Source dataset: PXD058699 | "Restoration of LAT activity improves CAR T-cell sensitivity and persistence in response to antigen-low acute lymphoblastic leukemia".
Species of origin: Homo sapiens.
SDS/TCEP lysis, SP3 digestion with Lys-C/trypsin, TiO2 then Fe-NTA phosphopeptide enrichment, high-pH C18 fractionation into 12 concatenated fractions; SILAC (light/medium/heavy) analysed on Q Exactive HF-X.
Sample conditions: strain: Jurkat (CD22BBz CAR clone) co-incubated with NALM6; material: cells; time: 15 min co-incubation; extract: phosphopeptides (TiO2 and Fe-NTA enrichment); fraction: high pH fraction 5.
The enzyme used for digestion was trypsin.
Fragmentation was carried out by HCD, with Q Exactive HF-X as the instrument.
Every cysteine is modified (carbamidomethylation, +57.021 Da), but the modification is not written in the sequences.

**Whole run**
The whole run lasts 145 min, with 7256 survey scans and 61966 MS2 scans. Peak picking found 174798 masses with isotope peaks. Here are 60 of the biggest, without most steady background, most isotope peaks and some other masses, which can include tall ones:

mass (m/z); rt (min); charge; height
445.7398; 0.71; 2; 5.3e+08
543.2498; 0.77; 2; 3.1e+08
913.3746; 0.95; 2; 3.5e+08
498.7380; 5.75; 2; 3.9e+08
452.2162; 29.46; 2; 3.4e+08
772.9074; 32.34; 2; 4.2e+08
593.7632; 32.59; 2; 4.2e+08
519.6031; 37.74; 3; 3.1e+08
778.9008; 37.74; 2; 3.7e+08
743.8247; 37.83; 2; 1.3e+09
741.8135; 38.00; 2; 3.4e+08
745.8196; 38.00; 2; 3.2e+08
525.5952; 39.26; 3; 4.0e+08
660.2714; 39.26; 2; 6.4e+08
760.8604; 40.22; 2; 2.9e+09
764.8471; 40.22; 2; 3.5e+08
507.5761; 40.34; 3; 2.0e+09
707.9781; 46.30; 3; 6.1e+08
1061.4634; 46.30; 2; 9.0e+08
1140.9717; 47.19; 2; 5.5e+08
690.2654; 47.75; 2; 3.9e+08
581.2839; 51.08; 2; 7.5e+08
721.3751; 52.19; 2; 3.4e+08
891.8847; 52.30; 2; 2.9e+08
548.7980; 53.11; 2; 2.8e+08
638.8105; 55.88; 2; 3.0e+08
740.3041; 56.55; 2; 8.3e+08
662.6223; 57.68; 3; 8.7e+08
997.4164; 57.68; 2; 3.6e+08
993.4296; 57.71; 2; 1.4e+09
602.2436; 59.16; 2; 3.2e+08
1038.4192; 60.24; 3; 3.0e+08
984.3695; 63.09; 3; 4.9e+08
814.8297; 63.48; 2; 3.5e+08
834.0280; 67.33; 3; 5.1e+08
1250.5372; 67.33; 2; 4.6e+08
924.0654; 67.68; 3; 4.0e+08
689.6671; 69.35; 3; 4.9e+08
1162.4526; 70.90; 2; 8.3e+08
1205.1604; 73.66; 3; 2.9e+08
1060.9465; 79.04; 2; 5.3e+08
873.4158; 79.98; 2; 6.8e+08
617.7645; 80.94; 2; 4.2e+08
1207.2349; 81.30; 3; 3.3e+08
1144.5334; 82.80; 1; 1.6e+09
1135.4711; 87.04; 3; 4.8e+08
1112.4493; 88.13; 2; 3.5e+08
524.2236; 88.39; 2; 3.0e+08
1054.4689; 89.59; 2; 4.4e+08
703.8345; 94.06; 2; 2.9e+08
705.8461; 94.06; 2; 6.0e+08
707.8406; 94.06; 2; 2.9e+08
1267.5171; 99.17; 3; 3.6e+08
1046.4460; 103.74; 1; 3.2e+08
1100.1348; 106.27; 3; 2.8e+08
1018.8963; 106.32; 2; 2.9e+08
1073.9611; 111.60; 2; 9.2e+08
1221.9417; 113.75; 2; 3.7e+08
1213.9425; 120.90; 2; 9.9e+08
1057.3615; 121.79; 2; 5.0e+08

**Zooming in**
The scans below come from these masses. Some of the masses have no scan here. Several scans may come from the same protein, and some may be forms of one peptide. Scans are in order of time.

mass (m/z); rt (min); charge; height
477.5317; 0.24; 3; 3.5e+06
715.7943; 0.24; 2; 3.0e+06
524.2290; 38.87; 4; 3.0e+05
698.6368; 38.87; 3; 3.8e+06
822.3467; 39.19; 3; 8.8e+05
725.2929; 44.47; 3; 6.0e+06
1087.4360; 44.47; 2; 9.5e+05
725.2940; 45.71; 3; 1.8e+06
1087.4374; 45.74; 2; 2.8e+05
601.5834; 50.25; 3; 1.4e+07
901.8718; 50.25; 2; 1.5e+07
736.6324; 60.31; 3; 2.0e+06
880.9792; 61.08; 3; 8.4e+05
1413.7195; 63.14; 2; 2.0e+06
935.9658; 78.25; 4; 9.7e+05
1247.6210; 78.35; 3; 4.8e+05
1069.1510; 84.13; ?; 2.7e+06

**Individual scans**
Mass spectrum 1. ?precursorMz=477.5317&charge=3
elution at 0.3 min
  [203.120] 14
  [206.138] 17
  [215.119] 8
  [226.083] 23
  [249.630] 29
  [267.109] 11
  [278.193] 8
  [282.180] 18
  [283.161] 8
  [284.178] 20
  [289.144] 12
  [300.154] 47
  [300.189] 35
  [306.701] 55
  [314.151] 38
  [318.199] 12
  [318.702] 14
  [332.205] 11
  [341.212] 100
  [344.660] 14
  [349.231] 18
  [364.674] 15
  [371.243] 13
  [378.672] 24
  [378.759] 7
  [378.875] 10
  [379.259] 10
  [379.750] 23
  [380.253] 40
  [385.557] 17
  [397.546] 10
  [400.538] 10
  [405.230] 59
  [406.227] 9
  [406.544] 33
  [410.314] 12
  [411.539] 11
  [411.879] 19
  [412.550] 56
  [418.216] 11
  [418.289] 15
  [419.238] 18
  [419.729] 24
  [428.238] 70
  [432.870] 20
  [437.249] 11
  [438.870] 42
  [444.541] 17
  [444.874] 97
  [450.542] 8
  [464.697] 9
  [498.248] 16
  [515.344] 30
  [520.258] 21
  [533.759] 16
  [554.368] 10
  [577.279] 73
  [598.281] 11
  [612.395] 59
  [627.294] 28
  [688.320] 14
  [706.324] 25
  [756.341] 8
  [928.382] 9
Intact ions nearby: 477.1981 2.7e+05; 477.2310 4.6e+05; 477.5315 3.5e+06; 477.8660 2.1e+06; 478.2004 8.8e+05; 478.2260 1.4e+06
Interpreted peaks: y2 +HR[Label:13C(6)] at 318.199 | y3 +S at 405.230 | y3 2+ at 203.120 | y4 +D at 520.258 | y5 +G at 577.279 | y5 2+ at 289.144 | y6 +E at 706.324 | b2 +R[Label:13C(6)]H at 300.189 | b3 2+ +E at 215.119 | y6-H2O at 688.320 | y6-H2O 2+ at 344.660 | b2-H2O at 282.180 | b2-NH3 at 283.161 | b4-H3PO4 at 498.248 | b4-H3PO4 2+ at 249.630 | b5-H3PO4 at 627.294 | b5-H3PO4 2+ at 314.151 | b6-H3PO4 at 756.341 | b6-H3PO4 2+ at 378.672 | b8-H3PO4 at 928.382 | b8-H3PO4 2+ at 464.697 | prec-H3PO4 3+ at 444.874
Interpretation: R[Label:13C(6)]HES[Phospho]EEGDSHR[Label:13C(6)]
Confidence in the match: secure, 99%
Other candidates: none

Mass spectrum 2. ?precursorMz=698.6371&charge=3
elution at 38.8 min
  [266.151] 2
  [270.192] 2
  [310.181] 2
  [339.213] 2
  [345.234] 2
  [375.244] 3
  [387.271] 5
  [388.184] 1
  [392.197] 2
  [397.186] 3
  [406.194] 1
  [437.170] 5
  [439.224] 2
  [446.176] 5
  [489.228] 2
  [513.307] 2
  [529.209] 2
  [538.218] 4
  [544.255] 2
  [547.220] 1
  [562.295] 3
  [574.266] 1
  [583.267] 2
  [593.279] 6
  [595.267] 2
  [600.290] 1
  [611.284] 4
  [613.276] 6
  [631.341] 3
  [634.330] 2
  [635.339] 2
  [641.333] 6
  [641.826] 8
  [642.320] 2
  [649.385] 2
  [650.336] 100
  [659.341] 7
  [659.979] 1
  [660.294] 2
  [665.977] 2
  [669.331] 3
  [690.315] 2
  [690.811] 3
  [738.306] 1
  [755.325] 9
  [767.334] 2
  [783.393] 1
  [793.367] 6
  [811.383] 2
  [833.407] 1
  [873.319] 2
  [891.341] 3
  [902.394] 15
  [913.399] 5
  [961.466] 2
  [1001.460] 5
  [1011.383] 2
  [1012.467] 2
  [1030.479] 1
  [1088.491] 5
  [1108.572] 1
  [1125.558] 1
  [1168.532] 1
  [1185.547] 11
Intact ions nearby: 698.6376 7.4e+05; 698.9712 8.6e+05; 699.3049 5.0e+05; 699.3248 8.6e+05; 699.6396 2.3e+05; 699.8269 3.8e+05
Interpreted peaks: y2 +ER[Label:13C(6)] at 310.181 | y3 +E at 439.224 | y6 +NSD at 755.325 | y7 +F at 902.394 | y8 +V at 1001.460 | y9 +S at 1088.491 | y10 +P at 1185.547 | y10 2+ at 593.279 | b4 at 544.255 | b9 2+ at 547.220 | b5-H3PO4 at 613.276 | b7-H3PO4 at 811.383 | b7-H2O at 891.341 | b7-H3PO4 2+ at 406.194 | b7-H2O 2+ at 446.176 | b9-H2O 2+ at 538.218 | prec-H3PO4 3+ at 665.977
Interpretation: ER[Label:13C(6)]DHS[Phospho]PTPSVFNSDEER[Label:13C(6)]
Confidence in the match: probable, 95%
Other candidates: none

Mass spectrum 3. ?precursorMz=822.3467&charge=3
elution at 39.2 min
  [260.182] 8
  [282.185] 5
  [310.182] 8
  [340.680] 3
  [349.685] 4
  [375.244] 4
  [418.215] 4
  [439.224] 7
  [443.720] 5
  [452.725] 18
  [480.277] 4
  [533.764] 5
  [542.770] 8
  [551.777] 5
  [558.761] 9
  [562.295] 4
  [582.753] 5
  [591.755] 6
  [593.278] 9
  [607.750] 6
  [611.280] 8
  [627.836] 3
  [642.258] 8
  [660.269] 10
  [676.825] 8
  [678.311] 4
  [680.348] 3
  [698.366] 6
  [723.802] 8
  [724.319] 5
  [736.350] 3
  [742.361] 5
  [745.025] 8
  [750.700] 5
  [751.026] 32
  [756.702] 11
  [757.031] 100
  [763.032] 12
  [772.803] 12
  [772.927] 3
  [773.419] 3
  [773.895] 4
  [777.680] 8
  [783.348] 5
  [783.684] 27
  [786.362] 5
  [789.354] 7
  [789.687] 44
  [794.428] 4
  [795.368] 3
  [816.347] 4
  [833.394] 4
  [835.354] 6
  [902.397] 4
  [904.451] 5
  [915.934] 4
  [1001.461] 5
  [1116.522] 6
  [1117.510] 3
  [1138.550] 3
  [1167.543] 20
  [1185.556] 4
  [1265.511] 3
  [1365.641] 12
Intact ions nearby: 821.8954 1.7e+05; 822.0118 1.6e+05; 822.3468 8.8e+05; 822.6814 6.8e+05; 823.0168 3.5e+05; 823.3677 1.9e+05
Compared with scan 2, the neutral mass is about 371.13 Da heavier. Recurring here: that scan's y2, y3, y7, y8, y10 and y10 2+.
Interpreted peaks: y2 +ER[Label:13C(6)] at 310.182 | y3 +E at 439.224 | y7 at 902.397 | y8 +V at 1001.461 | y10 +PS at 1185.556 | y10 2+ at 593.278 | b5 at 698.366 | b5 2+ at 349.685 | b6 2+ +H at 418.215 | y10-H2O at 1167.543 | y12-H3PO4 at 1365.641 | y12-NH3 2+ at 723.802 | y14-H3PO4 2+ at 835.354 | b5-H2O at 680.348 | b5-H2O 2+ at 340.680 | b7-H3PO4 at 904.451 | b7-H3PO4 2+ at 452.725 | b9-H3PO4 2+ at 591.755 | prec-H3PO4 3+ at 789.687 | prec-H2O 3+ at 816.347
Interpretation: ER[Label:13C(6)]ER[Label:13C(6)]DHS[Phospho]PT[Phospho]PSVFNSDEER[Label:13C(6)]
Confidence in the match: favoured, 80%
Other candidates: ER[Label:13C(6)]ER[Label:13C(6)]DHS[Phospho]PTPS[Phospho]VFNSDEER[Label:13C(6)] (outside chance, 10%)

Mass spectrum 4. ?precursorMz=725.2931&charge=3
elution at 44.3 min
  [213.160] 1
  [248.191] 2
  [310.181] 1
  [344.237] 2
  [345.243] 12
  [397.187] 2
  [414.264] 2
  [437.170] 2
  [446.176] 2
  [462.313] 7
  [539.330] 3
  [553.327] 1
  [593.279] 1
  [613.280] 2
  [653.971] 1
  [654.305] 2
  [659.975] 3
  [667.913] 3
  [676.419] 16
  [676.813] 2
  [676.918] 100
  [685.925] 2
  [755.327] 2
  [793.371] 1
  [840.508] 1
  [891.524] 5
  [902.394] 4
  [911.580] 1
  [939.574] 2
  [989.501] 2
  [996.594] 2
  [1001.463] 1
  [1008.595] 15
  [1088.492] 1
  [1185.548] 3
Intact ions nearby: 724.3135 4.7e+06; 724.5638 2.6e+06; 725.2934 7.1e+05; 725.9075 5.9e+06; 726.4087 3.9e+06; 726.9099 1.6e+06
Relative to scan 2, the neutral mass is about 79.97 Da heavier. Shared peaks include that scan's y2, y6, y7, y8, y9, y10 and y10 2+.
Interpreted peaks: y2 +ER[Label:13C(6)] at 310.181 | y6 at 755.327 | y7 +F at 902.394 | y8 +V at 1001.463 | y9 +S at 1088.492 | y10 +P at 1185.548 | y10 2+ at 593.279 | b5-H3PO4 at 613.280 | b7-H3PO4 2+ at 446.176
Interpretation: ER[Label:13C(6)]DHS[Phospho]PT[Phospho]PSVFNSDEER[Label:13C(6)]
Confidence in the match: probable, 90%
Other candidates: none

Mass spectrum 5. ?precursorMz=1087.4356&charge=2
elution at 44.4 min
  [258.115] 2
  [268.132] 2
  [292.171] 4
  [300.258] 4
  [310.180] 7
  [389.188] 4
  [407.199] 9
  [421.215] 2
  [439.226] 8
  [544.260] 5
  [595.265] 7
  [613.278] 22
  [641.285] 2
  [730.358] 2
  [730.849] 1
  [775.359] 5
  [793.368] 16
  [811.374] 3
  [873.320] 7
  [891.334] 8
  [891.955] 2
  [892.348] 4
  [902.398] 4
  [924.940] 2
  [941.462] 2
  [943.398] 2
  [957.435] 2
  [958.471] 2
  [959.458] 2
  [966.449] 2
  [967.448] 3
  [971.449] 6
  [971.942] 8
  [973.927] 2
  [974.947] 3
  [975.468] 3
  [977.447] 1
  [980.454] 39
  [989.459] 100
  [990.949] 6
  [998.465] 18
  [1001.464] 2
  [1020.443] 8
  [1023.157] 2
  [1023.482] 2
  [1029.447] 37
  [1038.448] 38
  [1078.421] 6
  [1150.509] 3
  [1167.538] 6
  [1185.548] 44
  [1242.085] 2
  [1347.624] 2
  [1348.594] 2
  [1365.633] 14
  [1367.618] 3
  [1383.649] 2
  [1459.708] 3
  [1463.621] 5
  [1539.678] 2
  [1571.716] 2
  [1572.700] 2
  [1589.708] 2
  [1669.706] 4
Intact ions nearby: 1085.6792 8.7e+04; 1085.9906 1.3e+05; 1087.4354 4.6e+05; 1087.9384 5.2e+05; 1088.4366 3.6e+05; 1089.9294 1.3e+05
Same neutral mass as scan 4, in a different charge state and at about the same time. The peaks in common include scan 4's y2, y7, y8 and y10.
Interpreted peaks: y2 +ER[Label:13C(6)] at 310.180 | y3 +E at 439.226 | y5 +SD at 641.285 | y7 +FN at 902.398 | y8 +V at 1001.464 | y10 +PS at 1185.548 | y12 +PT[Phospho] at 1463.621 | b2 +ER[Label:13C(6)] at 292.171 | b3 +D at 407.199 | b4 +H at 544.260 | y3-H2O at 421.215 | y10-H2O at 1167.538 | y12-H3PO4 at 1365.633 | y14-H3PO4 at 1669.706 | y16-H3PO4 2+ at 973.927 | b3-H2O at 389.188 | b5-H3PO4 at 613.278 | prec-H3PO4 2+ at 1038.448 | prec-H2O 2+ at 1078.421
Interpretation: ER[Label:13C(6)]DHS[Phospho]PT[Phospho]PSVFNSDEER[Label:13C(6)]
Confidence in the match: probable, 95%
Other candidates: none

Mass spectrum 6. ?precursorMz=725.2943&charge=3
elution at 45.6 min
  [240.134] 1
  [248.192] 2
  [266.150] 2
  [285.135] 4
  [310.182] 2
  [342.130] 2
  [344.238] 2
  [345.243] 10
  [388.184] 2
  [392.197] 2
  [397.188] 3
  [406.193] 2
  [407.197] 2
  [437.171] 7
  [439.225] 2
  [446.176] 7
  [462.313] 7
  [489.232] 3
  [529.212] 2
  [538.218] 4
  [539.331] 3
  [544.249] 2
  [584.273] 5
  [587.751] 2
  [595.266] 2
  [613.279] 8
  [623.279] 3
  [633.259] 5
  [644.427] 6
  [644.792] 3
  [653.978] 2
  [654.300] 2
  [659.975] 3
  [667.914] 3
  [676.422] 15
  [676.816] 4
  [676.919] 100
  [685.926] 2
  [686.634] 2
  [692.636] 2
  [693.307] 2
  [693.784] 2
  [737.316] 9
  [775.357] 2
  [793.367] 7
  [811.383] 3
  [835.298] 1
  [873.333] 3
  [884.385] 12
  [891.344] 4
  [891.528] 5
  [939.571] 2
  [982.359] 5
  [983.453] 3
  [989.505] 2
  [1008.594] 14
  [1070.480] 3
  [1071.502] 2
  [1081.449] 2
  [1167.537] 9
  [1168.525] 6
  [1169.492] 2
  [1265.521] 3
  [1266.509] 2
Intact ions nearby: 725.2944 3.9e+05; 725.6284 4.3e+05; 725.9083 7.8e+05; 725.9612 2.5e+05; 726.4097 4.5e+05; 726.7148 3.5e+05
Same neutral mass as scan 5, in a different charge state. A modification may sit on another residue here, which would move the fragments between the two sites. Shared peaks include scan 5's b3, b4, y2 and y3.
Interpreted peaks: y2 +ER[Label:13C(6)] at 310.182 | y3 +E at 439.225 | y6 +NS[Phospho]D at 835.298 | y7 +F at 982.359 | y8 +V at 1081.449 | y10 +PS at 1265.521 | y10 2+ at 633.259 | b3 +ER[Label:13C(6)]D at 407.197 | b4 +H at 544.249 | y5-H3PO4 at 623.279 | y6-H3PO4 at 737.316 | y7-H3PO4 at 884.385 | y8-H3PO4 at 983.453 | y9-H3PO4 at 1070.480 | y10-H3PO4 at 1167.537 | y10-H3PO4 2+ at 584.273 | b5-H3PO4 at 613.279 | b7-H3PO4 at 811.383 | b7-H2O at 891.344 | b7-H3PO4 2+ at 406.193 | b7-H2O 2+ at 446.176 | b9-H2O 2+ at 538.218 | b10-H2O 2+ at 587.751 | prec-H3PO4 3+ at 692.636
Interpretation: ER[Label:13C(6)]DHS[Phospho]PTPSVFNS[Phospho]DEER[Label:13C(6)]
Confidence in the match: probable, 90%
Other candidates: ER[Label:13C(6)]DHSPT[Phospho]PSVFNS[Phospho]DEER[Label:13C(6)] (outside chance, 10%)

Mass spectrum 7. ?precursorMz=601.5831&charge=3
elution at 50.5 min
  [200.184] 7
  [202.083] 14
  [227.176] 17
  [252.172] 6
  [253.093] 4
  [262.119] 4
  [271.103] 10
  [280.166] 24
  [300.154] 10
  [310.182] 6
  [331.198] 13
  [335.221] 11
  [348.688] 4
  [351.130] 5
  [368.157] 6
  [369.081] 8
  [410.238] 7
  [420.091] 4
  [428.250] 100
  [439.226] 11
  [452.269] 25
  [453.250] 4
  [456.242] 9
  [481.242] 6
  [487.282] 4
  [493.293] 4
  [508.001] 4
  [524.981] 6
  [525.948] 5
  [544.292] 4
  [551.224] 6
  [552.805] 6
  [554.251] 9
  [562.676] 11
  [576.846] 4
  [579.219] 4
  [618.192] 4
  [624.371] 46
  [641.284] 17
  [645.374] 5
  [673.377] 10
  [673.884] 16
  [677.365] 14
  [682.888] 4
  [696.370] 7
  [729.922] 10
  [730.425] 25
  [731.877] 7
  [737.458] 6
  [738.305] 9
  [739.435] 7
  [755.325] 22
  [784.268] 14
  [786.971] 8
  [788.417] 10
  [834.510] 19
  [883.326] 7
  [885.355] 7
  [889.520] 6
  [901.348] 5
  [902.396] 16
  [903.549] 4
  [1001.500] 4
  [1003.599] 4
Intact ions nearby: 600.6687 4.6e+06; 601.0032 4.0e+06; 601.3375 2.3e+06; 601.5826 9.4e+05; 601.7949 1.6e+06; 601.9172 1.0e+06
Relative to scan 2, this peptide measures about 291.16 Da lighter. Recurring here: scan 2's y2, y3, y6 and y7. Shifted by that mass: that scan's b4 to 253.093 (b2 here).
Interpreted peaks: y2 +ER[Label:13C(6)] at 310.182 | y3 +E at 439.226 | y4 +D at 554.251 | y5 +S at 641.284 | y6 +N at 755.325 | y7 +F at 902.396 | b2 +DH at 253.093 | b3 +S[Phospho] at 420.091 | b5 +PT at 618.192 | b8 +PSV at 901.348 | y6-NH3 at 738.305 | b7-H2O at 784.268 | b8-H2O at 883.326
Interpretation: DHS[Phospho]PTPSVFNSDEER[Label:13C(6)]
Confidence in the match: probable, 85%
Other candidates: DHSPT[Phospho]PSVFNSDEER[Label:13C(6)] (outside chance, 15%)

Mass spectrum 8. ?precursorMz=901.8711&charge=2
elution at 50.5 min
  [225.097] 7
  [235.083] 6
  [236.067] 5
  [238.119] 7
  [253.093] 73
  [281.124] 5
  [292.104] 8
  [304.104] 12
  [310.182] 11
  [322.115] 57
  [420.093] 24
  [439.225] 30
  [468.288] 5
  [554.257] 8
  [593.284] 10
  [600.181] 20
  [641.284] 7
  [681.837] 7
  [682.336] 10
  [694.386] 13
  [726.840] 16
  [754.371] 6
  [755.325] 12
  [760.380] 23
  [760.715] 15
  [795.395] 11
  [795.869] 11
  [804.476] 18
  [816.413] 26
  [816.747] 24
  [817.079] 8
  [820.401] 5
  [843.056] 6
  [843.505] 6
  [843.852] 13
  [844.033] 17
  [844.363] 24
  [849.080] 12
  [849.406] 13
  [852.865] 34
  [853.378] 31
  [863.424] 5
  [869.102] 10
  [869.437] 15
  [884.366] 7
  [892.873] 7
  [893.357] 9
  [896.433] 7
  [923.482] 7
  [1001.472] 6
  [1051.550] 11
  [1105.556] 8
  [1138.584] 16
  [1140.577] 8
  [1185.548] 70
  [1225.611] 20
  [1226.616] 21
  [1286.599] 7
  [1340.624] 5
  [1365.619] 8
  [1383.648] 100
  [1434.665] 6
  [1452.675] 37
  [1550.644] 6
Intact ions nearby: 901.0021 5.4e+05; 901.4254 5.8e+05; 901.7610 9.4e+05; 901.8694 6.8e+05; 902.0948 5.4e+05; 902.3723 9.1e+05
The same neutral mass as scan 7, in a different charge state and at about the same time. Recurring here: that scan's b2, b3, y2, y3, y4, y5 and y6.
Interpreted peaks: y2 +ER[Label:13C(6)] at 310.182 | y3 +E at 439.225 | y4 +D at 554.257 | y5 +S at 641.284 | y6 +N at 755.325 | y8 +VF at 1001.472 | y10 +PS at 1185.548 | y10 2+ at 593.284 | y11 +T at 1286.599 | y12 +P at 1383.648 | y13 +S[Phospho] at 1550.644 | y14 2+ +H at 844.363 | b2 +DH at 253.093 | b3 +S[Phospho] at 420.093 | y13-H3PO4 at 1452.675 | y13-H3PO4 2+ at 726.840 | b2-H2O at 235.083 | b3-H3PO4 at 322.115 | b5-H2O at 600.181 | a2 at 225.097 | prec-H2O 2+ at 892.873 | prec-NH3 2+ at 893.357
Interpretation: DHS[Phospho]PTPSVFNSDEER[Label:13C(6)]
Confidence in the match: secure, 99%
Other candidates: none

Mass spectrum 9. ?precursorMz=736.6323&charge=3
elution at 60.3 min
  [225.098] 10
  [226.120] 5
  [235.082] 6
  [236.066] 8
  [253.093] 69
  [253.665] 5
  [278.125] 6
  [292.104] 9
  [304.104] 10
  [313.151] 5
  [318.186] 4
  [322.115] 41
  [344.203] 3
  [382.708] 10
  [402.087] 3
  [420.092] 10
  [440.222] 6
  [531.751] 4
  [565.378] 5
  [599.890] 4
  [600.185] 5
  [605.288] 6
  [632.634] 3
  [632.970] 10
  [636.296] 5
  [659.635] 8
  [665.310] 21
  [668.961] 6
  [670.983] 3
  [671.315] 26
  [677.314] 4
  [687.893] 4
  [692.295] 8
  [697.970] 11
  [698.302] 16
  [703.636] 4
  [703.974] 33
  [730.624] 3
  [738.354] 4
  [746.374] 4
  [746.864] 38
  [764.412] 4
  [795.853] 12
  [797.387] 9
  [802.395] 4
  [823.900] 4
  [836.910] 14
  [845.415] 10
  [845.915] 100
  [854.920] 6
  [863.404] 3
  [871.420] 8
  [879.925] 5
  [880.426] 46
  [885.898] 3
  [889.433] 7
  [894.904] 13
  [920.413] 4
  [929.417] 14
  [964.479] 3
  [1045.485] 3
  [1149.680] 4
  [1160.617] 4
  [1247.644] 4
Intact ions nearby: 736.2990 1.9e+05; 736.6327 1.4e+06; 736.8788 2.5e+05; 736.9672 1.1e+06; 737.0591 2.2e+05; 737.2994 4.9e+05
Relative to scan 8, this peptide measures about 405.15 Da heavier. Shared peaks include that scan's b2 and b3. Moved by the same mass, divided by the ion's charge: scan 8's y10 2+ to 795.853 (y12 2+ here).
Interpreted peaks: y2 +YR[Label:13C(6)] at 344.203 | y3 2+ +R[Label:13C(6)] at 253.665 | y4 2+ +E at 318.186 | y5 +E at 764.412 | y5 2+ at 382.708 | y6 2+ +D at 440.222 | y12 2+ at 795.853 | y14 2+ +PT at 894.904 | b2 +DH at 253.093 | b3 +S[Phospho] at 420.092 | y8-H3PO4 2+ at 531.751 | y9-H3PO4 2+ at 605.288 | y12-H3PO4 2+ at 746.864 | y13-H3PO4 2+ at 797.387 | y14-H3PO4 2+ at 845.915 | y14-H2O 2+ at 885.898 | y15-H3PO4 2+ at 929.417 | b2-H2O at 235.082 | b3-H3PO4 at 322.115 | b5-H2O at 600.185 | a2 at 225.098 | prec-H3PO4 3+ at 703.974 | prec-H2O 3+ at 730.624
Interpretation: DHS[Phospho]PTPSVFNS[Phospho]DEER[Label:13C(6)]YR[Label:13C(6)]
Confidence in the match: secure, 98%
Other candidates: none

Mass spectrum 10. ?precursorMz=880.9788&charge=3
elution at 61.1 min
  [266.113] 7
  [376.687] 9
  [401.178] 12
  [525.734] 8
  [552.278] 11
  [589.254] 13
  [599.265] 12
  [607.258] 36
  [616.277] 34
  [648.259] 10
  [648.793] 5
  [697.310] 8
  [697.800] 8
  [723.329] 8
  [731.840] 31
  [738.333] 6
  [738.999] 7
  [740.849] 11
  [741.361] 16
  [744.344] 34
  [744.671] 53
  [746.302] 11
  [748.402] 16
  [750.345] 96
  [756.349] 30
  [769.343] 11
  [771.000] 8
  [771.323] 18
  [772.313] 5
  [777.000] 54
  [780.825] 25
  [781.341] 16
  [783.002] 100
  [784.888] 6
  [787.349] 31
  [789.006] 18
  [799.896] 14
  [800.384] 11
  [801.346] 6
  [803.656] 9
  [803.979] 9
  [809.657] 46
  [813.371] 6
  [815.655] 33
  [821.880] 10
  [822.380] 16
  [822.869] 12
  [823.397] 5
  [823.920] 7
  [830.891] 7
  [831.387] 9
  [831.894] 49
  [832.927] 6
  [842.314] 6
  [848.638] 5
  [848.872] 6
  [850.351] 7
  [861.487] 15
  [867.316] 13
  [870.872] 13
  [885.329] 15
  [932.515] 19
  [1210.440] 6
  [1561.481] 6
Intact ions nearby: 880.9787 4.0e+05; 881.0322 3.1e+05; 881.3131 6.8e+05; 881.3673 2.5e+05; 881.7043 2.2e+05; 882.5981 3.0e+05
Interpreted peaks: y5 2+ at 376.687 | y9 2+ at 648.259 | y10 2+ +V at 697.800 | b3 +ERD at 401.178 | y8-H3PO4 2+ at 525.734 | y9-H3PO4 2+ at 599.265 | y10-H3PO4 2+ at 648.793 | y12-H3PO4 2+ at 780.825 | b5-H3PO4 at 607.258 | b7-H3PO4 at 885.329
Interpretation: ERDHS[Phospho]PT[Phospho]PS[Phospho]VFNS[Phospho]DEERYR
Confidence in the match: favoured, 75%
Other candidates: anything else (outside chance, 25%)

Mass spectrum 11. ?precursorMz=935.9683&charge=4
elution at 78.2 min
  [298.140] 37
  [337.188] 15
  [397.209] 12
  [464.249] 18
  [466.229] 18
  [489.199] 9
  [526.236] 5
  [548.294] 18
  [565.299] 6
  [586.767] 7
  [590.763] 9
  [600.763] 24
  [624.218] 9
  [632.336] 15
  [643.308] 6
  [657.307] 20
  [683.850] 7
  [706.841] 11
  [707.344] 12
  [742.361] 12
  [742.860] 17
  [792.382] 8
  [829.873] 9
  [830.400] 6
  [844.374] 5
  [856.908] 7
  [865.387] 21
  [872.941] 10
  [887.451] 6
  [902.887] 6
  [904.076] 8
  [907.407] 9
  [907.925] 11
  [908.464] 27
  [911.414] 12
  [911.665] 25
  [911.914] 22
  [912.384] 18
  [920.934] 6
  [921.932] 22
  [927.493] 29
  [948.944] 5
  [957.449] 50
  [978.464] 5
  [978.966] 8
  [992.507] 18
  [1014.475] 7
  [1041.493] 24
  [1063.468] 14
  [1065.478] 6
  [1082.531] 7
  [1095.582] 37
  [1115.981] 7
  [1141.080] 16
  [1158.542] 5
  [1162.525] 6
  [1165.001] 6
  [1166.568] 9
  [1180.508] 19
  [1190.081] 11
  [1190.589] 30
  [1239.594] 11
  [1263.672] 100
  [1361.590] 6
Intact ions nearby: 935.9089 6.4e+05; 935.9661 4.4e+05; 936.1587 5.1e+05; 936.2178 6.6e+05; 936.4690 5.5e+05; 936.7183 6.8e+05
Interpreted peaks: y11 at 927.493 | y11 2+ at 464.249 | y13 +PA at 1095.582 | y13 2+ at 548.294 | y15 +PA at 1263.672 | y15 2+ at 632.336 | b5 at 624.218 | b11 at 1361.590 | b14 2+ +PAE at 829.873 | b15 2+ +A at 865.387 | b16 2+ +L at 921.932 | b17 2+ +A at 957.449 | b19 2+ +PA at 1041.493 | b23 2+ at 1239.594 | b5-H3PO4 at 526.236 | b16-H3PO4 2+ at 872.941 | b17-H3PO4 2+ at 908.464 | b17-NH3 2+ at 948.944 | b19-H3PO4 2+ at 992.507 | b22-H3PO4 2+ at 1141.080 | internal-PAE at 298.140 | internal-APAP at 337.188 | internal-EVPA at 397.209 | internal-PAPAE at 466.229 | internal-PAPAEV at 565.299
Interpretation: RAS[Phospho]NDQRPQEVPAEALAPAPAEVPAPAPAAASASGPAK
Confidence in the match: probable, 90%
Other candidates: none

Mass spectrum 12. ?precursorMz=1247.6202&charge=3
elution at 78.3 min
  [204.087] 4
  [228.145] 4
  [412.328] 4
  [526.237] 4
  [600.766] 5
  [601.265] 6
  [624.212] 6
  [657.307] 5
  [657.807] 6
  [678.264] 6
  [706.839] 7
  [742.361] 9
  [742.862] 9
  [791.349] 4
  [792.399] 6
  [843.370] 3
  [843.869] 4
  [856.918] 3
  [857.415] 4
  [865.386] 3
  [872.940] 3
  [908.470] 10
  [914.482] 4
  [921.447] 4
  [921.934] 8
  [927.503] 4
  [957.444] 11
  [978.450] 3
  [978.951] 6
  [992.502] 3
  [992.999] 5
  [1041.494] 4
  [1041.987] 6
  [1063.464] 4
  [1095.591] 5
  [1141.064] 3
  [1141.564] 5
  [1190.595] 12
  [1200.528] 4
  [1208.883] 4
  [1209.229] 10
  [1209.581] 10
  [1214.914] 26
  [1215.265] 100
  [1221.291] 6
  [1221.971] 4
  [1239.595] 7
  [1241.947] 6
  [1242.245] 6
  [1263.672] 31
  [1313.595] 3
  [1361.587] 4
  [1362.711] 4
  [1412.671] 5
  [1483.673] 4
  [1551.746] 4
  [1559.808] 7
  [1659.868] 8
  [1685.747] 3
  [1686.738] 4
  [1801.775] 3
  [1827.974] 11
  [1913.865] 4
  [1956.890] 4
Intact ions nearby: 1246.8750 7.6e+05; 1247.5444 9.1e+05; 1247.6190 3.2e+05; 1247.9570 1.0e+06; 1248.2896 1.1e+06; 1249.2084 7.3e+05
The same neutral mass as scan 11, at another charge and at about the same time. Recurring here: scan 11's b15 2+, b16 2+, b17 2+, b19 2+, b23 2+, y11, y13 and y15.
Interpreted peaks: y11 at 927.503 | y13 +PA at 1095.591 | y15 +PA at 1263.672 | y16 +V at 1362.711 | y19 +PAE at 1659.868 | y21 +PA at 1827.974 | y21 2+ at 914.482 | b2 +RA at 228.145 | b5 +S[Phospho]ND at 624.212 | b11 at 1361.587 | b15 2+ at 865.386 | b16 2+ +L at 921.934 | b17 +A at 1913.865 | b17 2+ at 957.444 | b19 2+ +PA at 1041.494 | b23 2+ at 1239.595 | y9-NH3 at 742.361 | b5-H3PO4 at 526.237 | b16-H3PO4 2+ at 872.940 | b17-H3PO4 2+ at 908.470 | b19-H3PO4 2+ at 992.502 | b22-H3PO4 2+ at 1141.064 | b23-H3PO4 2+ at 1190.595 | prec-NH3 3+ at 1241.947 | b19-H3PO4 2+ isotope at 992.999 | b19 2+ isotope at 1041.987 | b22-H3PO4 2+ isotope at 1141.564
Interpretation: RAS[Phospho]NDQRPQEVPAEALAPAPAEVPAPAPAAASASGPAK
Confidence in the match: probable, 90%
Other candidates: none

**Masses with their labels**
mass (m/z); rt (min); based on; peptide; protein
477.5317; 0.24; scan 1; R[Label:13C(6)]HES[Phospho]EEGDSHR[Label:13C(6)]; FIP1L1
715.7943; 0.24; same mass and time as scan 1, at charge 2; R[Label:13C(6)]HES[Phospho]EEGDSHR[Label:13C(6)]; FIP1L1
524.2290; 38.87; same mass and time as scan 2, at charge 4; ER[Label:13C(6)]DHS[Phospho]PTPSVFNSDEER[Label:13C(6)]; FIP1L1
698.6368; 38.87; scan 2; ER[Label:13C(6)]DHS[Phospho]PTPSVFNSDEER[Label:13C(6)]; FIP1L1
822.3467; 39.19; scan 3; ER[Label:13C(6)]ER[Label:13C(6)]DHS[Phospho]PT[Phospho]PSVFNSDEER[Label:13C(6)] (site uncertain); FIP1L1
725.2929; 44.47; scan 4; ER[Label:13C(6)]DHS[Phospho]PT[Phospho]PSVFNSDEER[Label:13C(6)]; FIP1L1
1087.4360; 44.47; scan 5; ER[Label:13C(6)]DHS[Phospho]PT[Phospho]PSVFNSDEER[Label:13C(6)]; FIP1L1
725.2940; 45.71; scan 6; ER[Label:13C(6)]DHS[Phospho]PTPSVFNS[Phospho]DEER[Label:13C(6)] (site uncertain); FIP1L1
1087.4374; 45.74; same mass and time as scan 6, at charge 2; ER[Label:13C(6)]DHS[Phospho]PTPSVFNS[Phospho]DEER[Label:13C(6)] (site uncertain); FIP1L1
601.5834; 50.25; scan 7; DHS[Phospho]PTPSVFNSDEER[Label:13C(6)] (site uncertain); FIP1L1
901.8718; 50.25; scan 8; DHS[Phospho]PTPSVFNSDEER[Label:13C(6)]; FIP1L1
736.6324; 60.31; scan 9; DHS[Phospho]PTPSVFNS[Phospho]DEER[Label:13C(6)]YR[Label:13C(6)]; FIP1L1
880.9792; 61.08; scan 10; ERDHS[Phospho]PT[Phospho]PS[Phospho]VFNS[Phospho]DEERYR (uncertain); FIP1L1, if the peptide is right
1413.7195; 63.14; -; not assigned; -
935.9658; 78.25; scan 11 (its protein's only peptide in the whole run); RAS[Phospho]NDQRPQEVPAEALAPAPAEVPAPAPAAASASGPAK; NISCH (rests on one peptide)
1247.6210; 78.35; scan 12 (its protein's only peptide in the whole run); RAS[Phospho]NDQRPQEVPAEALAPAPAEVPAPAPAAASASGPAK; NISCH (rests on one peptide)
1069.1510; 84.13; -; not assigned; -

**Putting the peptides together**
- Scans 1, 2, 3, 4, 5, 6, 7, 8 and 9: 5 peptides of Pre-mRNA 3'-end-processing factor FIP1 (FIP1L1, Q6UN15). These scans cover residues 486-506 and 551-561 of its 594 residues. Scan 10 may belong here too.